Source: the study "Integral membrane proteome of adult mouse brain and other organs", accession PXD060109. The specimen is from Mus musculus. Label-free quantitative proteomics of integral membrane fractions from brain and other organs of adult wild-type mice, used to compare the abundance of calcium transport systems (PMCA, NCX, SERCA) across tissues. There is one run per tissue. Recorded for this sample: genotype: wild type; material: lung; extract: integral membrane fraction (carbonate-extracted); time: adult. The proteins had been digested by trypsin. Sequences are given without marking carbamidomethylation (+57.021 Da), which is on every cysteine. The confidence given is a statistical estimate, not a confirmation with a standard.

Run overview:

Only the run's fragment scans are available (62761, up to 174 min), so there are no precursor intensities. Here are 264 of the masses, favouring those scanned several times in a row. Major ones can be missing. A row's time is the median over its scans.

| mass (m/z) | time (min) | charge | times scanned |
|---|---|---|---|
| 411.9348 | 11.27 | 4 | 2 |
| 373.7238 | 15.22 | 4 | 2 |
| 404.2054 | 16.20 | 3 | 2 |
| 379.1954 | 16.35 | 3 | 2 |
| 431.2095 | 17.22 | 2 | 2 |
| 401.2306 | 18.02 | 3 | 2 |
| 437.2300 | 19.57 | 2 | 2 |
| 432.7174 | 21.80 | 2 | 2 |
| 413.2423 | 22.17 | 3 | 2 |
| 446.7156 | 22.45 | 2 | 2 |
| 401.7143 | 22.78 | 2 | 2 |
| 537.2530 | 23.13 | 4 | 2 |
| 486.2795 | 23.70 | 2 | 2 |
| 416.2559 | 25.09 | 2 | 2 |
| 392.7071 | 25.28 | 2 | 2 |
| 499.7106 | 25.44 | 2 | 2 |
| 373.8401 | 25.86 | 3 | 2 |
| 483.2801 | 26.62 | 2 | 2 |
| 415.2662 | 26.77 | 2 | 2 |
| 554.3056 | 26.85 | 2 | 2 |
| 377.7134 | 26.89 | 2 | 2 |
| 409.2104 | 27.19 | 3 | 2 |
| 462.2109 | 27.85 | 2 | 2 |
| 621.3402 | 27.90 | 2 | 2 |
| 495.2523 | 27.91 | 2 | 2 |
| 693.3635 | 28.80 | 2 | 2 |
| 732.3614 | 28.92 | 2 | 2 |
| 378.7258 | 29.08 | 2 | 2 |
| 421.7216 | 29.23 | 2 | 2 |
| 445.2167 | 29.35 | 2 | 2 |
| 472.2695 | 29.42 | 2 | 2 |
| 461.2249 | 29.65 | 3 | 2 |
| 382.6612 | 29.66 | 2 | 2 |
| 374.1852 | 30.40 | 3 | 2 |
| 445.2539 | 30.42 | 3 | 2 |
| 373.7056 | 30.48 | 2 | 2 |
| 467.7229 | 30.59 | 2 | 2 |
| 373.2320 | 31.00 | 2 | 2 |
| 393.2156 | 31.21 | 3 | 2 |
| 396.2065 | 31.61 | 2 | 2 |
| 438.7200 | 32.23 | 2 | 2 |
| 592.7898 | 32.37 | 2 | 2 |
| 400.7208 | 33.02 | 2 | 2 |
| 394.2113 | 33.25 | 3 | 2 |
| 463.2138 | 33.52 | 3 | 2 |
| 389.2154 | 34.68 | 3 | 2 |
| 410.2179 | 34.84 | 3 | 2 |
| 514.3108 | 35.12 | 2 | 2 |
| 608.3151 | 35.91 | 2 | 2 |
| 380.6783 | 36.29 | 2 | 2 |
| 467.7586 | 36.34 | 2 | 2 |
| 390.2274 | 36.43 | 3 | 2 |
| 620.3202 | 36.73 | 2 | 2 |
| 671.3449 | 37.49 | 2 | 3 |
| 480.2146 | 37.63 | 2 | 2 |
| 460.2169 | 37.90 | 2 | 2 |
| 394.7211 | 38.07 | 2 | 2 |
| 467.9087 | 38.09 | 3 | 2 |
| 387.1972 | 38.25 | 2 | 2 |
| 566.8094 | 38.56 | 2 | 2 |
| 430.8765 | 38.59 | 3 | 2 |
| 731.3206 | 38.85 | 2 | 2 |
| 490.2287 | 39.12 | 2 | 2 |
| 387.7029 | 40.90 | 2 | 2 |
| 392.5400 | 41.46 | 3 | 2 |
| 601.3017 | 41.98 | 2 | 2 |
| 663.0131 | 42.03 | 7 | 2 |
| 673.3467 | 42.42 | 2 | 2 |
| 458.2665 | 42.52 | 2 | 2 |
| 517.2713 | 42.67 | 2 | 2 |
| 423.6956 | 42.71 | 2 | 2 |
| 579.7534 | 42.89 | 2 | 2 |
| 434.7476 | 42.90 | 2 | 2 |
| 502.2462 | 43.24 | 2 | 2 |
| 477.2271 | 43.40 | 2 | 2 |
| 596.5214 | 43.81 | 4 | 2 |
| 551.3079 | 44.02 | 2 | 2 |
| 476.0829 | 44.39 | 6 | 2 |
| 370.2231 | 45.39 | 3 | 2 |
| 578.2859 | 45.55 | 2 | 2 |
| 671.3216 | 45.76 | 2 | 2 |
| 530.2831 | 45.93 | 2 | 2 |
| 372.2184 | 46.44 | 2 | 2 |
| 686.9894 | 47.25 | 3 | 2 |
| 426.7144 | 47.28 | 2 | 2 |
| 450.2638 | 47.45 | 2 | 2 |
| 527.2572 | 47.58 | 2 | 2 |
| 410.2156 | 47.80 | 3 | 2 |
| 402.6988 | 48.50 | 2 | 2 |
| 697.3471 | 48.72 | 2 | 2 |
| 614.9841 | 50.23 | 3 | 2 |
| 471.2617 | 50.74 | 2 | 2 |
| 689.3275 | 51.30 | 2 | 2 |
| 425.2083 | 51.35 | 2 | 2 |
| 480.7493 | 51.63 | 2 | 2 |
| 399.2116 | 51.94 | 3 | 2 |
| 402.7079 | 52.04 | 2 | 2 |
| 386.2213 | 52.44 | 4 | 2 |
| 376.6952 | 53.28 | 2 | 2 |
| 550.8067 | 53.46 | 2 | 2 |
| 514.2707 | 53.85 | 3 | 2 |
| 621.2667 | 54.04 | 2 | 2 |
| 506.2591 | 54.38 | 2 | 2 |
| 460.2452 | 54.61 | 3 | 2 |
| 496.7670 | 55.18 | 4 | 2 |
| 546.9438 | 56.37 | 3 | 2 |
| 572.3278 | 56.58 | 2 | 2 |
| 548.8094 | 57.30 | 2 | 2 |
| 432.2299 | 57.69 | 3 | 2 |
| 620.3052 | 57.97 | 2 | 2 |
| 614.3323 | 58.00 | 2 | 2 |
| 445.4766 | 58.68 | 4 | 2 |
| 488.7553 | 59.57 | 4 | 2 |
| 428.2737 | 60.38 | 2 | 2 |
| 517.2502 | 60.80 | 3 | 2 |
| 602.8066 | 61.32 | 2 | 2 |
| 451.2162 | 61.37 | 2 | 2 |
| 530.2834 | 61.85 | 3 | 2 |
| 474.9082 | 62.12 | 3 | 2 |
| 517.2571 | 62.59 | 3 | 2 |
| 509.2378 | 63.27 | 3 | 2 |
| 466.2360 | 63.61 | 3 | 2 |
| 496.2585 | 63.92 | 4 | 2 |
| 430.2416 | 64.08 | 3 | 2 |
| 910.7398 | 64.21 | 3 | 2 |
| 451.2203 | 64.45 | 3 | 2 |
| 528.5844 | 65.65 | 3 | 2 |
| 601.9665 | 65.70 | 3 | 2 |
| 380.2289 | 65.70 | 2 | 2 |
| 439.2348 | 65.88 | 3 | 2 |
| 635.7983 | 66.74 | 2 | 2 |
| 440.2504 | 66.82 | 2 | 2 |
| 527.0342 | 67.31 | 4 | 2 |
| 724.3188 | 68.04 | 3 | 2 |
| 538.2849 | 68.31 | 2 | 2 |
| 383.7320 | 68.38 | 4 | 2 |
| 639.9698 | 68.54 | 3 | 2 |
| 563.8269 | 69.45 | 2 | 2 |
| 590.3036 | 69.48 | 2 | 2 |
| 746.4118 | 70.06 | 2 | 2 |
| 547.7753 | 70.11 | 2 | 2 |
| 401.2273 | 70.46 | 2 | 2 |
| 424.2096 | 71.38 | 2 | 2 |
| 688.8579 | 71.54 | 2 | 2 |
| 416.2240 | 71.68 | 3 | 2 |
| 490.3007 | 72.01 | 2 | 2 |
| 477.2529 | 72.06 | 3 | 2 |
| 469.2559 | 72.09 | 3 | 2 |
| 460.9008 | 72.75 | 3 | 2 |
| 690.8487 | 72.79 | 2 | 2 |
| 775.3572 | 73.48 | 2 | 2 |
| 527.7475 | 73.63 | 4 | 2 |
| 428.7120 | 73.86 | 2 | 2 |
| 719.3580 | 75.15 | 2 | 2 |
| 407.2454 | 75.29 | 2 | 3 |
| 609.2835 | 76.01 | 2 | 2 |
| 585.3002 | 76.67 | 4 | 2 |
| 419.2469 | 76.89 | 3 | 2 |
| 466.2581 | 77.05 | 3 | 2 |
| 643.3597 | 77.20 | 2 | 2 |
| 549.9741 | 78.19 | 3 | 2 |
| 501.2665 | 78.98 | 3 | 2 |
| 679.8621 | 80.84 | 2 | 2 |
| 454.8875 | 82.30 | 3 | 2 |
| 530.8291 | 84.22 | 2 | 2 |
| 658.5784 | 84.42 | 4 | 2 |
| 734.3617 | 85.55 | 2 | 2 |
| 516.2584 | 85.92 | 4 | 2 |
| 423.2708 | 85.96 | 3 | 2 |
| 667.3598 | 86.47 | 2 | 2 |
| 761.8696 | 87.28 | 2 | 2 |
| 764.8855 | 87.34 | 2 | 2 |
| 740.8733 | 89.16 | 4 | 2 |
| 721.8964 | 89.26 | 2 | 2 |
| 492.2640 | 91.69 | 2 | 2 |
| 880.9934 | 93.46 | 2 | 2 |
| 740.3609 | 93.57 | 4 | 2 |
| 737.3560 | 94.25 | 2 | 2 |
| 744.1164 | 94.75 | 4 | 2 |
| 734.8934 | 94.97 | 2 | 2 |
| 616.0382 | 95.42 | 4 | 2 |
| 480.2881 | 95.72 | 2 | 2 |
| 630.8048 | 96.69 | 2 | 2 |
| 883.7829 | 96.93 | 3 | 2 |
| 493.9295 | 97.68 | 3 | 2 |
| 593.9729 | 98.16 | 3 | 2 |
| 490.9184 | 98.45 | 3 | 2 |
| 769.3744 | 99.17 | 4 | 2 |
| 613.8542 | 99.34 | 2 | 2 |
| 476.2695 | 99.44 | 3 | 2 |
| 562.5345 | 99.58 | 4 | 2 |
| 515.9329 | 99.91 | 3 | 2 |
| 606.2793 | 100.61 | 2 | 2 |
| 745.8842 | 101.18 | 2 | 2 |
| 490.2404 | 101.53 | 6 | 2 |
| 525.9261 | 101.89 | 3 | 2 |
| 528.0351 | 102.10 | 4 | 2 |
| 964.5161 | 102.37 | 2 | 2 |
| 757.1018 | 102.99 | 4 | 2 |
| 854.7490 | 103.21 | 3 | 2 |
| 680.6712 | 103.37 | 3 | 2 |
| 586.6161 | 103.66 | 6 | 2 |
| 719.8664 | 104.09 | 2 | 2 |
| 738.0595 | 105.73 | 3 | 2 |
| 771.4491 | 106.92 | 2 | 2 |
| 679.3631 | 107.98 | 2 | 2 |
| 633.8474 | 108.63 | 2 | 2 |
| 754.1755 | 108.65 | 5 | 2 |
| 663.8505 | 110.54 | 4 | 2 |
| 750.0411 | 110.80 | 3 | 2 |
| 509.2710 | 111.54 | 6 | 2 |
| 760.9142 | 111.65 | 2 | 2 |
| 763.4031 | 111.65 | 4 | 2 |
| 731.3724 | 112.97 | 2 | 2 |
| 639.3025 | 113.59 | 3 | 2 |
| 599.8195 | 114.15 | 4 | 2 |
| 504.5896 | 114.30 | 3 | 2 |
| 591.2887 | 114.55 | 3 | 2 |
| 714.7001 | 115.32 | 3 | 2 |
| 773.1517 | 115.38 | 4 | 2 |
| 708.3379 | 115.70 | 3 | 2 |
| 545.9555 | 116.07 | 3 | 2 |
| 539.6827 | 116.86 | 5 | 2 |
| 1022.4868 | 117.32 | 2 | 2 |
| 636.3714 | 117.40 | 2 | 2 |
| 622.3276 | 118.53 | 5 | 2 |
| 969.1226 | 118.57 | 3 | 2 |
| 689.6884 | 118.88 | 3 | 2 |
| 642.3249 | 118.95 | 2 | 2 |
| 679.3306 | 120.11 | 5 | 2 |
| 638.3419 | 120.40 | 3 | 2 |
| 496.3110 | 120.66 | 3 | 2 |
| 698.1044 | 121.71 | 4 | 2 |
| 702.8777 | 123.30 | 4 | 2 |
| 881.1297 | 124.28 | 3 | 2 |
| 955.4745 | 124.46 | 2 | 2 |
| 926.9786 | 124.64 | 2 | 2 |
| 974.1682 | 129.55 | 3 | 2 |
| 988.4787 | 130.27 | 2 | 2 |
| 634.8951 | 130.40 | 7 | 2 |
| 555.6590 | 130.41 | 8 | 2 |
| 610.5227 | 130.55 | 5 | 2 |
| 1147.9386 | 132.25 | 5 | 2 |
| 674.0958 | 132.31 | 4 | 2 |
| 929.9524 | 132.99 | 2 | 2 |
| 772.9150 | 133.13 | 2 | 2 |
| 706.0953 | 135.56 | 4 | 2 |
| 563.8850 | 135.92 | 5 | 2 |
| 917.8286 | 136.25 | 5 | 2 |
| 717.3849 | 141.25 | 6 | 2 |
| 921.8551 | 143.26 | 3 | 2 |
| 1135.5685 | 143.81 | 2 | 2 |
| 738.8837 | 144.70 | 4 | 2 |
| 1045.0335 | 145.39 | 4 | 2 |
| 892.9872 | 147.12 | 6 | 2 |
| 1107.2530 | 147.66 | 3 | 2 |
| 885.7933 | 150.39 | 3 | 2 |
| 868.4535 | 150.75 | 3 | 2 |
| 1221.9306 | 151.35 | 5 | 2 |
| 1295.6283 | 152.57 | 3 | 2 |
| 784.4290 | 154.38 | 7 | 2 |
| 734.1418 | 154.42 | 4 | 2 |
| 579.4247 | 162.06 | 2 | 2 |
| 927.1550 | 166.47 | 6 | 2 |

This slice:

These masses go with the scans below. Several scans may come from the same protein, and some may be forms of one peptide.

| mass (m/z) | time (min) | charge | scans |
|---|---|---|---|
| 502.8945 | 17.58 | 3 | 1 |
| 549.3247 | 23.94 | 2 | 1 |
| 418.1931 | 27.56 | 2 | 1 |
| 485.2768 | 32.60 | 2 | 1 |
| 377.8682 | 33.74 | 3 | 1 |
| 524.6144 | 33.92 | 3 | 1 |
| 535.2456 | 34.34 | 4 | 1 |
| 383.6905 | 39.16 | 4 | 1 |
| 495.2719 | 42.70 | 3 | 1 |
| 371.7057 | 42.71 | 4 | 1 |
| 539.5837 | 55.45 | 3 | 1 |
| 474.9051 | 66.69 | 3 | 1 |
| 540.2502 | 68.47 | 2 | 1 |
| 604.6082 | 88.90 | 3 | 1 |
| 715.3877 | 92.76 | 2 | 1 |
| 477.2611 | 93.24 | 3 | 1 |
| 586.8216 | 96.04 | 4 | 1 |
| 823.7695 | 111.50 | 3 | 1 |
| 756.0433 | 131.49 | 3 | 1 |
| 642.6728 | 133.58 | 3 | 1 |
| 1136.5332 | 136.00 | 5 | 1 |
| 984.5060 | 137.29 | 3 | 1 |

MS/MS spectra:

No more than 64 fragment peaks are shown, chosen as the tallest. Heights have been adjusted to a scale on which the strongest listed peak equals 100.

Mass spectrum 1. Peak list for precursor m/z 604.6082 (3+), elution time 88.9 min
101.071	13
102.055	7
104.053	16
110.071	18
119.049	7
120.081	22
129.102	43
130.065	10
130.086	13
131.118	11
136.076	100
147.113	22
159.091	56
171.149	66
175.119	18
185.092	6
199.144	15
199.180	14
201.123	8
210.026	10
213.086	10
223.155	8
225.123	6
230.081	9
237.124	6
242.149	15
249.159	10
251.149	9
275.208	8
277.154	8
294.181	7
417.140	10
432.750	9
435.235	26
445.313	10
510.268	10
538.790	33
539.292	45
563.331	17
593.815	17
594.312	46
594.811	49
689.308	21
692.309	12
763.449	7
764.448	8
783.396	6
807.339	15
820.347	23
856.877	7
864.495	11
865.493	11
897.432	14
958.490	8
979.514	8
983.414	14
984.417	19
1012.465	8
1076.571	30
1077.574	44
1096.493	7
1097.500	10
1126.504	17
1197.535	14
Best match: no confident match

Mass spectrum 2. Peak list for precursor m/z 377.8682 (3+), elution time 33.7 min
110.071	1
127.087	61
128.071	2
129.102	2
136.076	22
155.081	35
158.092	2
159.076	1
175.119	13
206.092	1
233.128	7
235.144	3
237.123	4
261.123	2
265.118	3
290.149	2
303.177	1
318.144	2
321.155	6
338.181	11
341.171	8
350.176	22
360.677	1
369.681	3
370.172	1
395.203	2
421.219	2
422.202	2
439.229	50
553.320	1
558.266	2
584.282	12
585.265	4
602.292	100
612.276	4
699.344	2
Best match: YVTSQIHGAR, tentative, 40% or WIRKEEDR, speculative, 5%
Protein: von Willebrand factor (Vwf, Q8CIZ8), if the peptide is right
Fragment annotation, taking the likeliest candidate:
175.119: y1 +R
303.177: y3 +GA
553.320: y5 +IH
158.092: y1-NH3
235.144: a2
110.071: imm H
136.076: imm Y

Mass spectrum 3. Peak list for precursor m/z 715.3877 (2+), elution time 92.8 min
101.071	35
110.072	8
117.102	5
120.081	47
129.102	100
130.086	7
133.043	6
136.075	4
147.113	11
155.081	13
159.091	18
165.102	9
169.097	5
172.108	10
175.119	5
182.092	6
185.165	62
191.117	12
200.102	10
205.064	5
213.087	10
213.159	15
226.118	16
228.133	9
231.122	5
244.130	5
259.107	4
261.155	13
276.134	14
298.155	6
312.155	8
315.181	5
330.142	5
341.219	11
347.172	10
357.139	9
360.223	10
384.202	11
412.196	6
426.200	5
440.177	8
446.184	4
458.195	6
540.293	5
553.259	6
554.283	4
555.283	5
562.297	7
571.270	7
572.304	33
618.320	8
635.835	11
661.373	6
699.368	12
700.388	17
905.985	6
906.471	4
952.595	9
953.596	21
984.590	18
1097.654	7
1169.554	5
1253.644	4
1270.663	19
Best match: TSQEPLIVTWQK, good, 90%
Protein: OX-2 membrane glycoprotein (Cd200, O54901)
Fragment annotation:
147.113: y1 +K
562.297: y4 +TWQ
661.373: y5 +V
984.590: y8 +PLI
446.184: b4
129.102: y1-H2O
130.086: y1-NH3
101.071: imm Q
159.091: imm W

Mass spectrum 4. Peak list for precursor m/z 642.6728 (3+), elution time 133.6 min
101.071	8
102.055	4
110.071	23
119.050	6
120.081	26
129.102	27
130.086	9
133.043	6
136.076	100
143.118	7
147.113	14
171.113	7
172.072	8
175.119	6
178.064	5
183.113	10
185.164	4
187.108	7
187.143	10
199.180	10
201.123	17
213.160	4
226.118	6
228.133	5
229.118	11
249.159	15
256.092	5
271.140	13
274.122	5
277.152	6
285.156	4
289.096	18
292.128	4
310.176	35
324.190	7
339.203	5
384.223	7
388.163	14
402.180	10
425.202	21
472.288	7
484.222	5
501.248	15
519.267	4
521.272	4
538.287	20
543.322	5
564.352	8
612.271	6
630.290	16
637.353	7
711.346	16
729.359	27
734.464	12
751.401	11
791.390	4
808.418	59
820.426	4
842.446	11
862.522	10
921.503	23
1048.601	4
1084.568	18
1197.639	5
Best match: EVICQVLYLGNVIDYK, firm, 99%
Protein: OX-2 membrane glycoprotein (Cd200, O54901)
Fragment annotation:
147.113: y1 +K
310.176: y2 +Y
425.202: y3 +D
538.287: y4 +I
637.353: y5 +V
751.401: y6 +N
808.418: y7 +G
921.503: y8 +L
1084.568: y9 +Y
1197.639: y10 +L
229.118: b2 +EV
630.290: b5 +ICQ
729.359: b6 +V
842.446: b7 +L
129.102: y1-H2O
130.086: y1-NH3
791.390: y7-NH3
324.190: b3-H2O
484.222: b4-H2O
711.346: b6-H2O
102.055: a1
201.123: a2
143.118: internal LG-CO
171.113: internal LG
172.072: internal GN
185.164: internal VI-CO
213.160: internal VI
228.133: internal QV
249.159: internal LY-CO
271.140: internal GNV
274.122: internal IC
277.152: internal LY
285.156: internal LGN
289.096: internal CQ
384.223: internal LGNV
388.163: internal CQV
402.180: internal ICQ
501.248: internal VICQ
101.071: imm Q
133.043: imm C(cam)
136.076: imm Y

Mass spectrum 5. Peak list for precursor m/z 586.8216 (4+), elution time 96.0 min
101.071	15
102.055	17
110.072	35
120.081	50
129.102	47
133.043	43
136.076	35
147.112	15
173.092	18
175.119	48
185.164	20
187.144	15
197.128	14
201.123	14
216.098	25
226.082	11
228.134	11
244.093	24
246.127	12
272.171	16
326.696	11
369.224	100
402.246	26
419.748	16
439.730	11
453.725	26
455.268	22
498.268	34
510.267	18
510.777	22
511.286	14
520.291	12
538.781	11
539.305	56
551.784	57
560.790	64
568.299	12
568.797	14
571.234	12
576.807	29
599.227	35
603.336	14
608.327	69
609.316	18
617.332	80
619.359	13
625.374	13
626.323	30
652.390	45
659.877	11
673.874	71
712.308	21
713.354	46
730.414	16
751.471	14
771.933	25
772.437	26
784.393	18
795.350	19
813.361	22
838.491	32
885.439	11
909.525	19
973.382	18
Best match: IDRPEASHITLLLTASQEPPR, firm, 99%
Protein: von Willebrand factor (Vwf, Q8CIZ8)
Fragment annotation:
175.119: y1 +R
272.171: y2 +P
369.224: y3 +P
498.268: y4 +E
626.323: y5 +Q
713.354: y6 +S
784.393: y7 +A
885.439: y8 +T
453.725: b8^2+
510.267: b9^2+ +I
560.790: b10^2+ +T
617.332: b11^2+ +L
673.874: b12^2+ +L
730.414: b13^2+ +L
551.784: b10-H2O^2+
771.933: b14-H2O^2+
201.123: a2
173.092: internal TA
216.098: internal SQ
101.071: imm Q
102.055: imm E
110.072: imm H
772.437: b14-H2O^2+ isotope

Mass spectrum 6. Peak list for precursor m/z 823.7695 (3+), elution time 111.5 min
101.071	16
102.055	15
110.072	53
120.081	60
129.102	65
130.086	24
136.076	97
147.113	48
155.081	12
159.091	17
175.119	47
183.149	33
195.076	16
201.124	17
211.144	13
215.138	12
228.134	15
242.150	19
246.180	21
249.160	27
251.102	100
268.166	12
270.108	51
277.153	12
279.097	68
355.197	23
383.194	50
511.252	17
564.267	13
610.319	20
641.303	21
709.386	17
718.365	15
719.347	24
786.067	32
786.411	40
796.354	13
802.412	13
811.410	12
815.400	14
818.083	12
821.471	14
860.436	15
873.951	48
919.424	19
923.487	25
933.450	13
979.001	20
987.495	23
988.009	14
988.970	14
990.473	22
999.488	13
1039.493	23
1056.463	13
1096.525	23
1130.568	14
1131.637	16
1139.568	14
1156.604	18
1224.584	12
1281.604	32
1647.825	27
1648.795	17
Best match: LPGDIQVVPIGVGPHANMQELER, firm, 99%
Protein: von Willebrand factor (Vwf, Q8CIZ8)
Fragment annotation:
175.119: y1 +R
919.424: y7
990.473: y8 +A
564.267: y9^2+ +H
1224.584: y10 +P
1281.604: y11 +G
641.303: y11^2+
719.347: y13^2+ +GV
1647.825: y15 +PI
873.951: y16^2+ +V
923.487: y17^2+ +V
211.144: b2 +LP
268.166: b3 +G
383.194: b4 +D
815.400: y15-H2O^2+
979.001: y18-NH3^2+
1139.568: b22-NH3^2+
183.149: a2
355.197: a4
818.083: precursor-NH3^3+
270.108: internal PGD
511.252: internal PGDIQ
610.319: internal PGDIQV
101.071: imm Q
102.055: imm E
110.072: imm H

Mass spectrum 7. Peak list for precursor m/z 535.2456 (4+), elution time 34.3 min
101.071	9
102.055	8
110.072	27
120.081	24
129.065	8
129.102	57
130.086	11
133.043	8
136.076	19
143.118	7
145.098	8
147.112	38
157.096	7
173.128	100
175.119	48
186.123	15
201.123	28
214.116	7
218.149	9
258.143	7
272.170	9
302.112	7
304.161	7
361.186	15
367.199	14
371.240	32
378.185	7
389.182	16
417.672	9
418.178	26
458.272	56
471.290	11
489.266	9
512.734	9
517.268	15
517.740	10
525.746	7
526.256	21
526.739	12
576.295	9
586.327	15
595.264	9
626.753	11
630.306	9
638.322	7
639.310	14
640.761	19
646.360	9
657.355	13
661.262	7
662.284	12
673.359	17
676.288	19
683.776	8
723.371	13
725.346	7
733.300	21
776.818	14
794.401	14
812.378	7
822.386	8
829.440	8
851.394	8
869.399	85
Best match: VNCDHGPRPSCANSQSPVR, good, 90%
Protein: von Willebrand factor (Vwf, Q8CIZ8)
Fragment annotation:
175.119: y1 +R
371.240: y3 +PV
186.123: y3^2+
458.272: y4 +S
586.327: y5 +Q
673.359: y6 +S
214.116: b2 +VN
640.761: b11^2+
676.288: b12^2+ +A
733.300: b13^2+ +N
776.818: b14^2+ +S
101.071: imm Q
110.072: imm H
133.043: imm C(cam)
Probable second peptide in the scan: SLGSSQEYAK, 2+, precursor 535.26. Ions: y1 147.112, b2 201.123, y2 218.149, b3 258.143, y6 725.346, y7 812.378, y8 869.399

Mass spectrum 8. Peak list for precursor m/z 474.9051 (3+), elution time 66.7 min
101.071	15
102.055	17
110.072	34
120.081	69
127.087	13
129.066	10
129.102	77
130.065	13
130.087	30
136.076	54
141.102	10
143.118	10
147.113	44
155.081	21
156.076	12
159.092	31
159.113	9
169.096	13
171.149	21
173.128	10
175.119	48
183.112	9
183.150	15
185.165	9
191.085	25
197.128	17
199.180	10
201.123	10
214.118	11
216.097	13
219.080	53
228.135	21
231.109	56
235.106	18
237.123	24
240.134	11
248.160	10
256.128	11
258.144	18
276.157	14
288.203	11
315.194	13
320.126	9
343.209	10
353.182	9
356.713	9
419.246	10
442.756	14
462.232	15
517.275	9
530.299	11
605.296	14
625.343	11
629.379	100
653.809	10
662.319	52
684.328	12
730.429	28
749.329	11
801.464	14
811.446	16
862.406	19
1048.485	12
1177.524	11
Best match: VNERGEYIWEK, firm, 99%
Protein: von Willebrand factor (Vwf, Q8CIZ8)
Fragment annotation:
147.113: y1 +K
276.157: y2 +E
462.232: y3 +W
605.296: y9^2+
662.319: y10^2+ +N
214.118: b2 +VN
129.102: y1-H2O
130.087: y1-NH3
258.144: y2-H2O
653.809: y10-NH3^2+
102.055: imm E
136.076: imm Y
159.092: imm W

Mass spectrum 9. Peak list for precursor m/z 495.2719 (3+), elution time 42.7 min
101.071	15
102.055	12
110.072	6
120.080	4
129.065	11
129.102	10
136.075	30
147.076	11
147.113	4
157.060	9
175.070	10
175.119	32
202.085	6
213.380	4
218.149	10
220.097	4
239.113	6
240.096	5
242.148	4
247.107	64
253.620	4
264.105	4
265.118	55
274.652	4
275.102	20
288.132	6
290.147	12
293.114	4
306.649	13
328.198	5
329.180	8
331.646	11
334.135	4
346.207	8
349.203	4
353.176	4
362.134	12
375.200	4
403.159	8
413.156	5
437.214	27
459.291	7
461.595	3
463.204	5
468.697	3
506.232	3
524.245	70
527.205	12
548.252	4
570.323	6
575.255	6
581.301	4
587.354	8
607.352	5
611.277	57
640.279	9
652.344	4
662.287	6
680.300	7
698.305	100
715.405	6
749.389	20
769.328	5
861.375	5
Best match: THGVVIQPAYKDR, good, 90%
Protein: OX-2 membrane glycoprotein (Cd200, O54901)
Fragment annotation:
175.119: y1 +R
290.147: y2 +D
581.301: y4 +YK
652.344: y5 +A
749.389: y6 +P
375.200: y6^2+
239.113: b2 +TH
607.352: b6
101.071: imm Q
110.072: imm H
136.075: imm Y
Probable second peptide in the scan: EYSSSFDR, 2+, precursor 495.71. Ions: b2 293.114, y3 437.214, y4 524.245, y5 611.277, y6 698.305, y7 861.375

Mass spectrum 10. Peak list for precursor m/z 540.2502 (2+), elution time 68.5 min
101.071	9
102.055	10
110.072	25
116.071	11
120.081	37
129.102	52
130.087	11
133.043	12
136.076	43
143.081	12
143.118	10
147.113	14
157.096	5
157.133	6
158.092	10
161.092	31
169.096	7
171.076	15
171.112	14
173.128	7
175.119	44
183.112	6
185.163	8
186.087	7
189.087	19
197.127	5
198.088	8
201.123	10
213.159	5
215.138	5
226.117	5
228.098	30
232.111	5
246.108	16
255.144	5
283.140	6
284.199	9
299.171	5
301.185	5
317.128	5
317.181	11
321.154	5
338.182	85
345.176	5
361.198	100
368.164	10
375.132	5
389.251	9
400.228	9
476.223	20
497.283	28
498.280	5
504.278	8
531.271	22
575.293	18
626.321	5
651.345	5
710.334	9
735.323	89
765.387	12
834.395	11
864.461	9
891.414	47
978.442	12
Best match: TSGVCVDWR, firm, 99%
Protein: von Willebrand factor (Vwf, Q8CIZ8)
Fragment annotation:
175.119: y1 +R
361.198: y2 +W
476.223: y3 +D
575.293: y4 +V
735.323: y5 +C
368.164: y5^2+
834.395: y6 +V
891.414: y7 +G
978.442: y8 +S
189.087: b2 +TS
246.108: b3 +G
345.176: b4 +V
158.092: y1-NH3
171.076: b2-H2O
228.098: b3-H2O
161.092: a2
317.181: a4
129.102: internal GV-CO
157.096: internal GV
317.128: internal GVC
375.132: internal CVD
133.043: imm C(cam)

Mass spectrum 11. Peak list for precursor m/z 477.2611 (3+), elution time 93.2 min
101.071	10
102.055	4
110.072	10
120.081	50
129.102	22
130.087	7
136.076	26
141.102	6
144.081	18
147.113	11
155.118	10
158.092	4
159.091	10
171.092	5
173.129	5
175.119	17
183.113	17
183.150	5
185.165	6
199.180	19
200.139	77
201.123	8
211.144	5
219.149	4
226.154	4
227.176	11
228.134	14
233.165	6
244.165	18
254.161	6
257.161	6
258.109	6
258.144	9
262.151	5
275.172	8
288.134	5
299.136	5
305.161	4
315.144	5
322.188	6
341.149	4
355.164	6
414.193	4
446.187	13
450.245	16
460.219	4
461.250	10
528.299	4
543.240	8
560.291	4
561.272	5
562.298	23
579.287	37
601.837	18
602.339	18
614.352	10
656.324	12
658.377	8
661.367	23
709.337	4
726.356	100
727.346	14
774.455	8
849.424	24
Same neutral mass as scan 3, in a different charge state and at about the same time. Shared peaks include scan 3's b4, y1, y4 and y5.
Best match: TSQEPLIVTWQK, firm, 99%
Protein: OX-2 membrane glycoprotein (Cd200, O54901)
Fragment annotation:
147.113: y1 +K
275.172: y2 +Q
461.250: y3 +W
562.298: y4 +T
661.367: y5 +V
774.455: y6 +I
446.187: b4
543.240: b5 +P
656.324: b6 +L
129.102: y1-H2O
130.087: y1-NH3
257.161: y2-H2O
258.144: y2-NH3
299.136: b3-H2O
101.071: imm Q
102.055: imm E
159.091: imm W

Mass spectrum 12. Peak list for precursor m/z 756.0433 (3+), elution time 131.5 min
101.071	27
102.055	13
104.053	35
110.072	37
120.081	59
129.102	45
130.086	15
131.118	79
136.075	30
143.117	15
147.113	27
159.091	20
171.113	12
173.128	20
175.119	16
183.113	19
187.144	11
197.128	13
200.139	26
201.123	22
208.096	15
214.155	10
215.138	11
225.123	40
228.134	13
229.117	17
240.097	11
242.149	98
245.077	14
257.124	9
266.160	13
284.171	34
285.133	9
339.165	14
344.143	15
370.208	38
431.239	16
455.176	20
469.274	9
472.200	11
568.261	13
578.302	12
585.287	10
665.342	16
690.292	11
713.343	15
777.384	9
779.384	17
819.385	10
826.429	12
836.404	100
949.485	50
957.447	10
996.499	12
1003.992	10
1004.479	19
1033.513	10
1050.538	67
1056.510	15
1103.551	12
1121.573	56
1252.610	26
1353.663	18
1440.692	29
Best match: LQQVEDLSTMATLGNSFFHK, firm, 99%
Protein: von Willebrand factor (Vwf, Q8CIZ8)
Fragment annotation:
147.113: y1 +K
284.171: y2 +H
431.239: y3 +F
578.302: y4 +F
665.342: y5 +S
779.384: y6 +N
836.404: y7 +G
949.485: y8 +L
1050.538: y9 +T
1121.573: y10 +A
1252.610: y11 +M
1353.663: y12 +T
1440.692: y13 +S
777.384: y14^2+ +L
242.149: b2 +LQ
370.208: b3 +Q
469.274: b4 +V
713.343: b6 +ED
826.429: b7 +L
129.102: y1-H2O
130.086: y1-NH3
266.160: y2-H2O
819.385: y7-NH3
1033.513: y9-NH3
1103.551: y10-H2O
1003.992: y18-H2O^2+
1004.479: y18-NH3^2+
225.123: b2-NH3
996.499: b9-H2O
214.155: a2
143.117: internal LG-CO
171.113: internal LG
173.128: internal LS-CO
183.113: internal LS-H2O
187.144: internal TL-CO
197.128: internal TL-H2O
200.139: internal QV-CO
201.123: internal LS
215.138: internal TL
228.134: internal QV
229.117: internal VE
245.077: internal ED
257.124: internal QQ
285.133: internal FH
344.143: internal VED
472.200: internal QVED
101.071: imm Q
102.055: imm E
104.053: imm M
110.072: imm H
120.081: imm F

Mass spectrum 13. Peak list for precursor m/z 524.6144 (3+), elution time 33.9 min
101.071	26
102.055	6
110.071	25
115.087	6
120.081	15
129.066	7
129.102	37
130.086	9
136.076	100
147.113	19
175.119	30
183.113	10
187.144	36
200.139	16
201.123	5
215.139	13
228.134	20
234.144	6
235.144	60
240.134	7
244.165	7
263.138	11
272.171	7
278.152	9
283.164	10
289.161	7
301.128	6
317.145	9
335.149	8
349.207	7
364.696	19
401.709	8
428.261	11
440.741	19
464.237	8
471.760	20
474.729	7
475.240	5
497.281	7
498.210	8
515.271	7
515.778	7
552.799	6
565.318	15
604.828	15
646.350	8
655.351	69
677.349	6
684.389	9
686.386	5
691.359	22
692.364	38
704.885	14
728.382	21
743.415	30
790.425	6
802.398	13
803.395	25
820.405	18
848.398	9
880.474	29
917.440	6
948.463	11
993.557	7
Best match: YVTSQIHGARPGASK, firm, 99%
Protein: von Willebrand factor (Vwf, Q8CIZ8)
Fragment annotation:
147.113: y1 +K
234.144: y2 +S
743.415: y8
880.474: y9 +H
440.741: y9^2+
993.557: y10 +I
497.281: y10^2+
604.828: y12^2+ +SQ
655.351: y13^2+ +T
704.885: y14^2+ +V
263.138: b2 +YV
692.364: b6
129.102: y1-H2O
130.086: y1-NH3
552.799: y11-NH3^2+
646.350: y13-H2O^2+
235.144: a2
129.066: internal GA
183.113: internal VT-H2O
201.123: internal VT
317.145: internal TSQ
101.071: imm Q
110.071: imm H
136.076: imm Y

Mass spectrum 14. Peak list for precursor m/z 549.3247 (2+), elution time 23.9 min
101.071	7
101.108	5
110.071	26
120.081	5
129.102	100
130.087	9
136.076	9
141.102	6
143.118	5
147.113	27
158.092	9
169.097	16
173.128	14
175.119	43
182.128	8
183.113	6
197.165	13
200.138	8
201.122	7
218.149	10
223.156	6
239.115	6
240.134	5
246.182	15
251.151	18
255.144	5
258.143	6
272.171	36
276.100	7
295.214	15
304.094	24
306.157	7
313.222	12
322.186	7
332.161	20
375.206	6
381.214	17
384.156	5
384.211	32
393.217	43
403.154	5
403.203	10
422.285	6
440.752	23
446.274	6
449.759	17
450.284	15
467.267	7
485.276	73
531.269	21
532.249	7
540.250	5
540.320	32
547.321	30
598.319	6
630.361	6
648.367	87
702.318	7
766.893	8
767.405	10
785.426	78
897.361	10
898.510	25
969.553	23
Best match: KALHTTASLR, firm, 99%
Protein: OX-2 membrane glycoprotein (Cd200, O54901)
Fragment annotation:
175.119: y1 +R
446.274: y4 +ASL
547.321: y5 +T
648.367: y6 +T
785.426: y7 +H
393.217: y7^2+
898.510: y8 +L
449.759: y8^2+
969.553: y9 +A
485.276: y9^2+
200.138: b2 +KA
313.222: b3 +L
450.284: b4 +H
158.092: y1-NH3
630.361: y6-H2O
767.405: y7-H2O
384.211: y7-H2O^2+
440.752: y8-H2O^2+
182.128: b2-H2O
183.113: b2-NH3
295.214: b3-H2O
101.108: a1
422.285: a4
540.320: precursor-H2O^2+
173.128: internal SL-CO
201.122: internal SL
223.156: internal LH-CO
239.115: internal HT
251.151: internal LH
322.186: internal ALH
110.071: imm H

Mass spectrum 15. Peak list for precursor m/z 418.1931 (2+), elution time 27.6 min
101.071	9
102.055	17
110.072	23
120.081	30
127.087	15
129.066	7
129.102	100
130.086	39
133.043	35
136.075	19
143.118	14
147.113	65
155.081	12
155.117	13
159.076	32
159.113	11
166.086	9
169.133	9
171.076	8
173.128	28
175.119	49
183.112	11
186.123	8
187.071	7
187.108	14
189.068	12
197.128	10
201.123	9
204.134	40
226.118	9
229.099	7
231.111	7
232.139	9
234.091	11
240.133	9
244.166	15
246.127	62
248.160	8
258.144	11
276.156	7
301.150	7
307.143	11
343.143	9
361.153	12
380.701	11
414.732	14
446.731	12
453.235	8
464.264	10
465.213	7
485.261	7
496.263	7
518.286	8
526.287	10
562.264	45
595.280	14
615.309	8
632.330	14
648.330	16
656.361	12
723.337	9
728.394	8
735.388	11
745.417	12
Best match: CLPSACK, good, 95%
Protein: von Willebrand factor (Vwf, Q8CIZ8)
Fragment annotation:
147.113: y1 +K
307.143: y2 +C
465.213: y4 +SA
562.264: y5 +P
129.102: y1-H2O
130.086: y1-NH3
361.153: y3-NH3
133.043: a1
246.127: a2

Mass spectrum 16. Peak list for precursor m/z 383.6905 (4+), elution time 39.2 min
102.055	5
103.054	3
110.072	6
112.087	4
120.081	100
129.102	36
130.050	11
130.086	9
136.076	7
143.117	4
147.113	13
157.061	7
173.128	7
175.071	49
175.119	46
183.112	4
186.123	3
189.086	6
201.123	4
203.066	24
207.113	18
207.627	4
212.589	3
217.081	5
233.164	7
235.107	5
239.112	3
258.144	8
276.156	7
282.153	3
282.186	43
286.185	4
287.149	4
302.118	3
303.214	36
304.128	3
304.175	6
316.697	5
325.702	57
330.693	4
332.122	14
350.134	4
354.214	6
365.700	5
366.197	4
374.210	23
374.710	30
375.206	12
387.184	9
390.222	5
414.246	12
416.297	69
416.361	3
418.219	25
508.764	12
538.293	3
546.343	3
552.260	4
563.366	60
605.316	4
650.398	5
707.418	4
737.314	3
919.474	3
Best match: LDSLTHKVDSCEK, good, 90%
Protein: Chloride channel CLIC-like protein 1 (Clcc1, Q99LI2)
Fragment annotation:
147.113: y1 +K
276.156: y2 +E
737.314: y6
552.260: y9^2+ +THK
366.197: b10^3+
129.102: y1-H2O
130.086: y1-NH3
258.144: y2-H2O
201.123: a2
102.055: imm E
110.072: imm H

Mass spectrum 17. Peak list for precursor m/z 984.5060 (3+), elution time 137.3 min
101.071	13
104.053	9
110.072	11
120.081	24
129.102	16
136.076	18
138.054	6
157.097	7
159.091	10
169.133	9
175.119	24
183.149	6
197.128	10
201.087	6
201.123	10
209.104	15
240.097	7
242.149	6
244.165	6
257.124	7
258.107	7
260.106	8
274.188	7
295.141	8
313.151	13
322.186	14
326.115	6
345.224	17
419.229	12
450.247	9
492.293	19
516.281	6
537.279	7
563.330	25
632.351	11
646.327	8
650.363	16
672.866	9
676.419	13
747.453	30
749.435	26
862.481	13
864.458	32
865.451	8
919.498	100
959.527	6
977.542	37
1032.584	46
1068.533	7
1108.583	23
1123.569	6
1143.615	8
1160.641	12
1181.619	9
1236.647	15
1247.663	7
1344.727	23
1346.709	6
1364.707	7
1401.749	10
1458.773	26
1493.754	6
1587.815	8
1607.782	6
Best match: AHLQSLVDLMQQEGGPSQIGDALAFAVR, firm, 99%
Protein: von Willebrand factor (Vwf, Q8CIZ8)
Fragment annotation:
175.119: y1 +R
274.188: y2 +V
345.224: y3 +A
492.293: y4 +F
563.330: y5 +A
676.419: y6 +L
747.453: y7 +A
862.481: y8 +D
919.498: y9 +G
1032.584: y10 +I
1160.641: y11 +Q
1247.663: y12 +S
1344.727: y13 +P
672.866: y13^2+
1401.749: y14 +G
1458.773: y15 +G
1587.815: y16 +E
209.104: b2 +AH
322.186: b3 +L
450.247: b4 +Q
537.279: b5 +S
650.363: b6 +L
749.435: b7 +V
864.458: b8 +D
977.542: b9 +L
1108.583: b10 +M
1236.647: b11 +Q
1364.707: b12 +Q
1493.754: b13 +E
1607.782: b15 +GG
1143.615: y11-NH3
632.351: b6-H2O
959.527: b9-H2O
201.123: internal SL
240.097: internal QE-H2O
242.149: internal LQ
257.124: internal QQ
258.107: internal QE
260.106: internal MQ
295.141: internal PSQ-H2O
313.151: internal PSQ
101.071: imm Q
104.053: imm M
110.072: imm H
120.081: imm F

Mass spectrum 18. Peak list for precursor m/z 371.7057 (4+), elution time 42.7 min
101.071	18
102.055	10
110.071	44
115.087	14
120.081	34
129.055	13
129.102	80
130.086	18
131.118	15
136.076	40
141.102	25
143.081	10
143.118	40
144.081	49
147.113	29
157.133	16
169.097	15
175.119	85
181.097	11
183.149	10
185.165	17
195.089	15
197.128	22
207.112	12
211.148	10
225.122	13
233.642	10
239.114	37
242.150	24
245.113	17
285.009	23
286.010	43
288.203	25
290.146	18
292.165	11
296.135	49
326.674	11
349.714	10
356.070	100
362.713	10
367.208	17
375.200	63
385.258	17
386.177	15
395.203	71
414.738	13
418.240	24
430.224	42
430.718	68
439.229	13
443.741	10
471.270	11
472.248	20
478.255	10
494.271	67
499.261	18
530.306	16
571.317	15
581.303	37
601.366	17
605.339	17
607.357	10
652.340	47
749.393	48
Same neutral mass as scan 9, at another charge and at about the same time. Recurring here: that scan's b2, b6, y1, y2, y4, y5, y6 and y6^2+.
Best match: THGVVIQPAYKDR, firm, 99%
Protein: OX-2 membrane glycoprotein (Cd200, O54901)
Fragment annotation:
175.119: y1 +R
290.146: y2 +D
418.240: y3 +K
581.303: y4 +Y
652.340: y5 +A
326.674: y5^2+
749.393: y6 +P
375.200: y6^2+
439.229: y7^2+ +Q
239.114: b2 +TH
296.135: b3 +G
395.203: b4 +V
494.271: b5 +V
607.357: b6 +I
430.224: y7-H2O^2+
430.718: y7-NH3^2+
443.741: b9-NH3^2+
367.208: a4
141.102: internal PA-CO
169.097: internal PA
195.089: internal HG
242.150: internal IQ
292.165: internal YK
101.071: imm Q
110.071: imm H
136.076: imm Y

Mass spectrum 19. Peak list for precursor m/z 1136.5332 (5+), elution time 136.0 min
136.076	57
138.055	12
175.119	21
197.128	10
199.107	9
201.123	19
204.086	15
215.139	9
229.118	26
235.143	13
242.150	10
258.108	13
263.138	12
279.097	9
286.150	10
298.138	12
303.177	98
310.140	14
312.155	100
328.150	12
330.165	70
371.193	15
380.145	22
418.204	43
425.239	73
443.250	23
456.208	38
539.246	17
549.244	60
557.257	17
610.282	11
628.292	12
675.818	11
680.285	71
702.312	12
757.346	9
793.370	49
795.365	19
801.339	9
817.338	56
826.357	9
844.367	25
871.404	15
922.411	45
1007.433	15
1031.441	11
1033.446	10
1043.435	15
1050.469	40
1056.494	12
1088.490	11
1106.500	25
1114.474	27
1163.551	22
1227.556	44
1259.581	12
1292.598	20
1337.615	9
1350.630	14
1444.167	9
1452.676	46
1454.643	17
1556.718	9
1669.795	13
Best match: not identified

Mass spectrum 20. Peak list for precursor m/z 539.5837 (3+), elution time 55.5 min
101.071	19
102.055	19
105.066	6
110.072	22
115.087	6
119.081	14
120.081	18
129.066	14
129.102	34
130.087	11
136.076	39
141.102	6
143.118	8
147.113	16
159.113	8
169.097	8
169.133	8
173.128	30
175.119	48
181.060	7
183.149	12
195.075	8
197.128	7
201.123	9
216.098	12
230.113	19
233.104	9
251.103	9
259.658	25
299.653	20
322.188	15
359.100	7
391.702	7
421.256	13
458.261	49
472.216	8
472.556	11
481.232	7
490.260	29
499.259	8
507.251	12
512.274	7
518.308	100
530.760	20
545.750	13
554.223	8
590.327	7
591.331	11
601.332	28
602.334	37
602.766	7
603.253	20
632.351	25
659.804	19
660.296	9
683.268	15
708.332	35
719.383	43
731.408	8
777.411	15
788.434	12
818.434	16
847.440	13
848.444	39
Best match: M[+15.9949]KDYESQSNPVFR, firm, 99%
Protein: Chloride channel CLIC-like protein 1 (Clcc1, Q99LI2)
Fragment annotation:
175.119: y1 +R
322.188: y2 +F
421.256: y3 +V
518.308: y4 +P
259.658: y4^2+
632.351: y5 +N
719.383: y6 +S
847.440: y7 +Q
554.223: b4
683.268: b5 +E
101.071: imm Q
102.055: imm E
120.081: imm F
136.076: imm Y

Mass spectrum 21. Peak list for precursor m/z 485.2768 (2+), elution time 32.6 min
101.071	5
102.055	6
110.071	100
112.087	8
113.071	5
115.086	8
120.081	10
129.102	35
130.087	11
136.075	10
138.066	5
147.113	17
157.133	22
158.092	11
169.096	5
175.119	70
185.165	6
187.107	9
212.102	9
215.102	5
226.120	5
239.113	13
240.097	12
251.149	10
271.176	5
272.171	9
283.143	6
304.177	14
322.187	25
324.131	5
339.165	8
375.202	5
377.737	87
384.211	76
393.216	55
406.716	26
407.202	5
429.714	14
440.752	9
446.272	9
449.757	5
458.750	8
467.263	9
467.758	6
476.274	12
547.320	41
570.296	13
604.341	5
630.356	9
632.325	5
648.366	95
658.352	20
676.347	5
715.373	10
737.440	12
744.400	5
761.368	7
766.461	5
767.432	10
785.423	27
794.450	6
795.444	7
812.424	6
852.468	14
Against scan 14, the neutral mass is about 128.10 Da lighter. The peaks in common include scan 14's y1, y4, y5, y6, y7, y7^2+ and y8^2+. Shifted by that mass: that scan's b4 to 322.187 (b3 here).
Best match: ALHTTASLR, firm, 99%
Protein: OX-2 membrane glycoprotein (Cd200, O54901)
Fragment annotation:
175.119: y1 +R
446.272: y4 +ASL
547.320: y5 +T
648.366: y6 +T
785.423: y7 +H
393.216: y7^2+
449.757: y8^2+ +L
322.187: b3 +ALH
158.092: y1-NH3
271.176: y2-NH3
630.356: y6-H2O
384.211: y7-H2O^2+
440.752: y8-H2O^2+
304.177: b3-H2O
157.133: a2
476.274: precursor-H2O^2+
239.113: internal HT
251.149: internal LH
110.071: imm H
112.087: imm R-NH3

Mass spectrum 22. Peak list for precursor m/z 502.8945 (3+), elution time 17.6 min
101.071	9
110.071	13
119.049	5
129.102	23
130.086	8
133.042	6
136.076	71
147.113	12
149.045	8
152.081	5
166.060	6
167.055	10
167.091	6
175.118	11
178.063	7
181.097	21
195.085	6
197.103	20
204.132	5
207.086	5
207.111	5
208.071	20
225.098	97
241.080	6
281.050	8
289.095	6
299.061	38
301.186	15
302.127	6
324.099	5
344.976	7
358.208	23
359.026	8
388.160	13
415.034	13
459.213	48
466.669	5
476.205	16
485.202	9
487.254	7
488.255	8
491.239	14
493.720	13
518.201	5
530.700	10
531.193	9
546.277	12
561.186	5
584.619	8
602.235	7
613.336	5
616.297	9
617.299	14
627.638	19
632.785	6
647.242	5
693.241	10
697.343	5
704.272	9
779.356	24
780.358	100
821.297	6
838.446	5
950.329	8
Best match: NQERGESSQGMQR, good, 85%
Protein: OX-2 membrane glycoprotein (Cd200, O54901)
Fragment annotation:
175.118: y1 +R
491.239: y4 +GMQ
632.785: y11^2+
225.098: b2-H2O
101.071: imm Q
Probable second peptide in the scan: SHYEEGPGK, 2+, precursor 502.23. Ions: y1 147.113, y2 204.132, y3 301.186, y4 358.208, b3 388.160, y5 487.254, y6 616.297, y7 779.356

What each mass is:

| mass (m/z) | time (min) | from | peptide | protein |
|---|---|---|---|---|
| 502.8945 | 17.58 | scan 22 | NQERGESSQGMQR | Cd200 |
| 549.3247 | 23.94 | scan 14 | KALHTTASLR | Cd200 |
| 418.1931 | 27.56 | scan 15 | CLPSACK | Vwf |
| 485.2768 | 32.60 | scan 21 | ALHTTASLR | Cd200 |
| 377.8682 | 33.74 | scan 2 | YVTSQIHGAR (only a guess) | Vwf, if the peptide is right |
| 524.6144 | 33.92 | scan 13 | YVTSQIHGARPGASK | Vwf |
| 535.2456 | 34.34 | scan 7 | VNCDHGPRPSCANSQSPVR | Vwf |
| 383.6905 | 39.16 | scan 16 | LDSLTHKVDSCEK | Clcc1 |
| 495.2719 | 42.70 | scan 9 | THGVVIQPAYKDR | Cd200 |
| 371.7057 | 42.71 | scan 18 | THGVVIQPAYKDR | Cd200 |
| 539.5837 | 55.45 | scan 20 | M[+15.9949]KDYESQSNPVFR | Clcc1 |
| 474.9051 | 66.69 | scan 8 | VNERGEYIWEK | Vwf |
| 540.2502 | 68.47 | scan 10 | TSGVCVDWR | Vwf |
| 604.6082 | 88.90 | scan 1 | unknown | - |
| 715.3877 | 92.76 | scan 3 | TSQEPLIVTWQK | Cd200 |
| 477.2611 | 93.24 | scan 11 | TSQEPLIVTWQK | Cd200 |
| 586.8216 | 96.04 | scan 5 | IDRPEASHITLLLTASQEPPR | Vwf |
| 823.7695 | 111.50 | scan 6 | LPGDIQVVPIGVGPHANMQELER | Vwf |
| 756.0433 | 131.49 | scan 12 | LQQVEDLSTMATLGNSFFHK | Vwf |
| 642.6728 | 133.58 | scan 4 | EVICQVLYLGNVIDYK | Cd200 |
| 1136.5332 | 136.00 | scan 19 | unknown | - |
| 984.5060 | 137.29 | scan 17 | AHLQSLVDLMQQEGGPSQIGDALAFAVR | Vwf |

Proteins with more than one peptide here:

- Scans 3, 4, 9, 11, 14, 18, 21 and 22: 6 peptides of OX-2 membrane glycoprotein (Cd200, O54901). These scans cover residues 41-50, 55-66, 81-93, 211-226 and 264-276 of its 278 residues.
- Scans 5, 6, 7, 8, 10, 12, 13, 15 and 17: 9 peptides of von Willebrand factor (Vwf, Q8CIZ8). These scans cover residues 1372-1392, 1619-1641, 1752-1794, 1851-1870, 1917-1935, 2186-2194, 2494-2500 and 2678-2688 of its 2813 residues. Scan 2 may belong here too.
- Scans 16 and 20: 2 peptides of Chloride channel CLIC-like protein 1 (Clcc1, Q99LI2). These scans cover residues 71-83 and 86-98 of its 539 residues.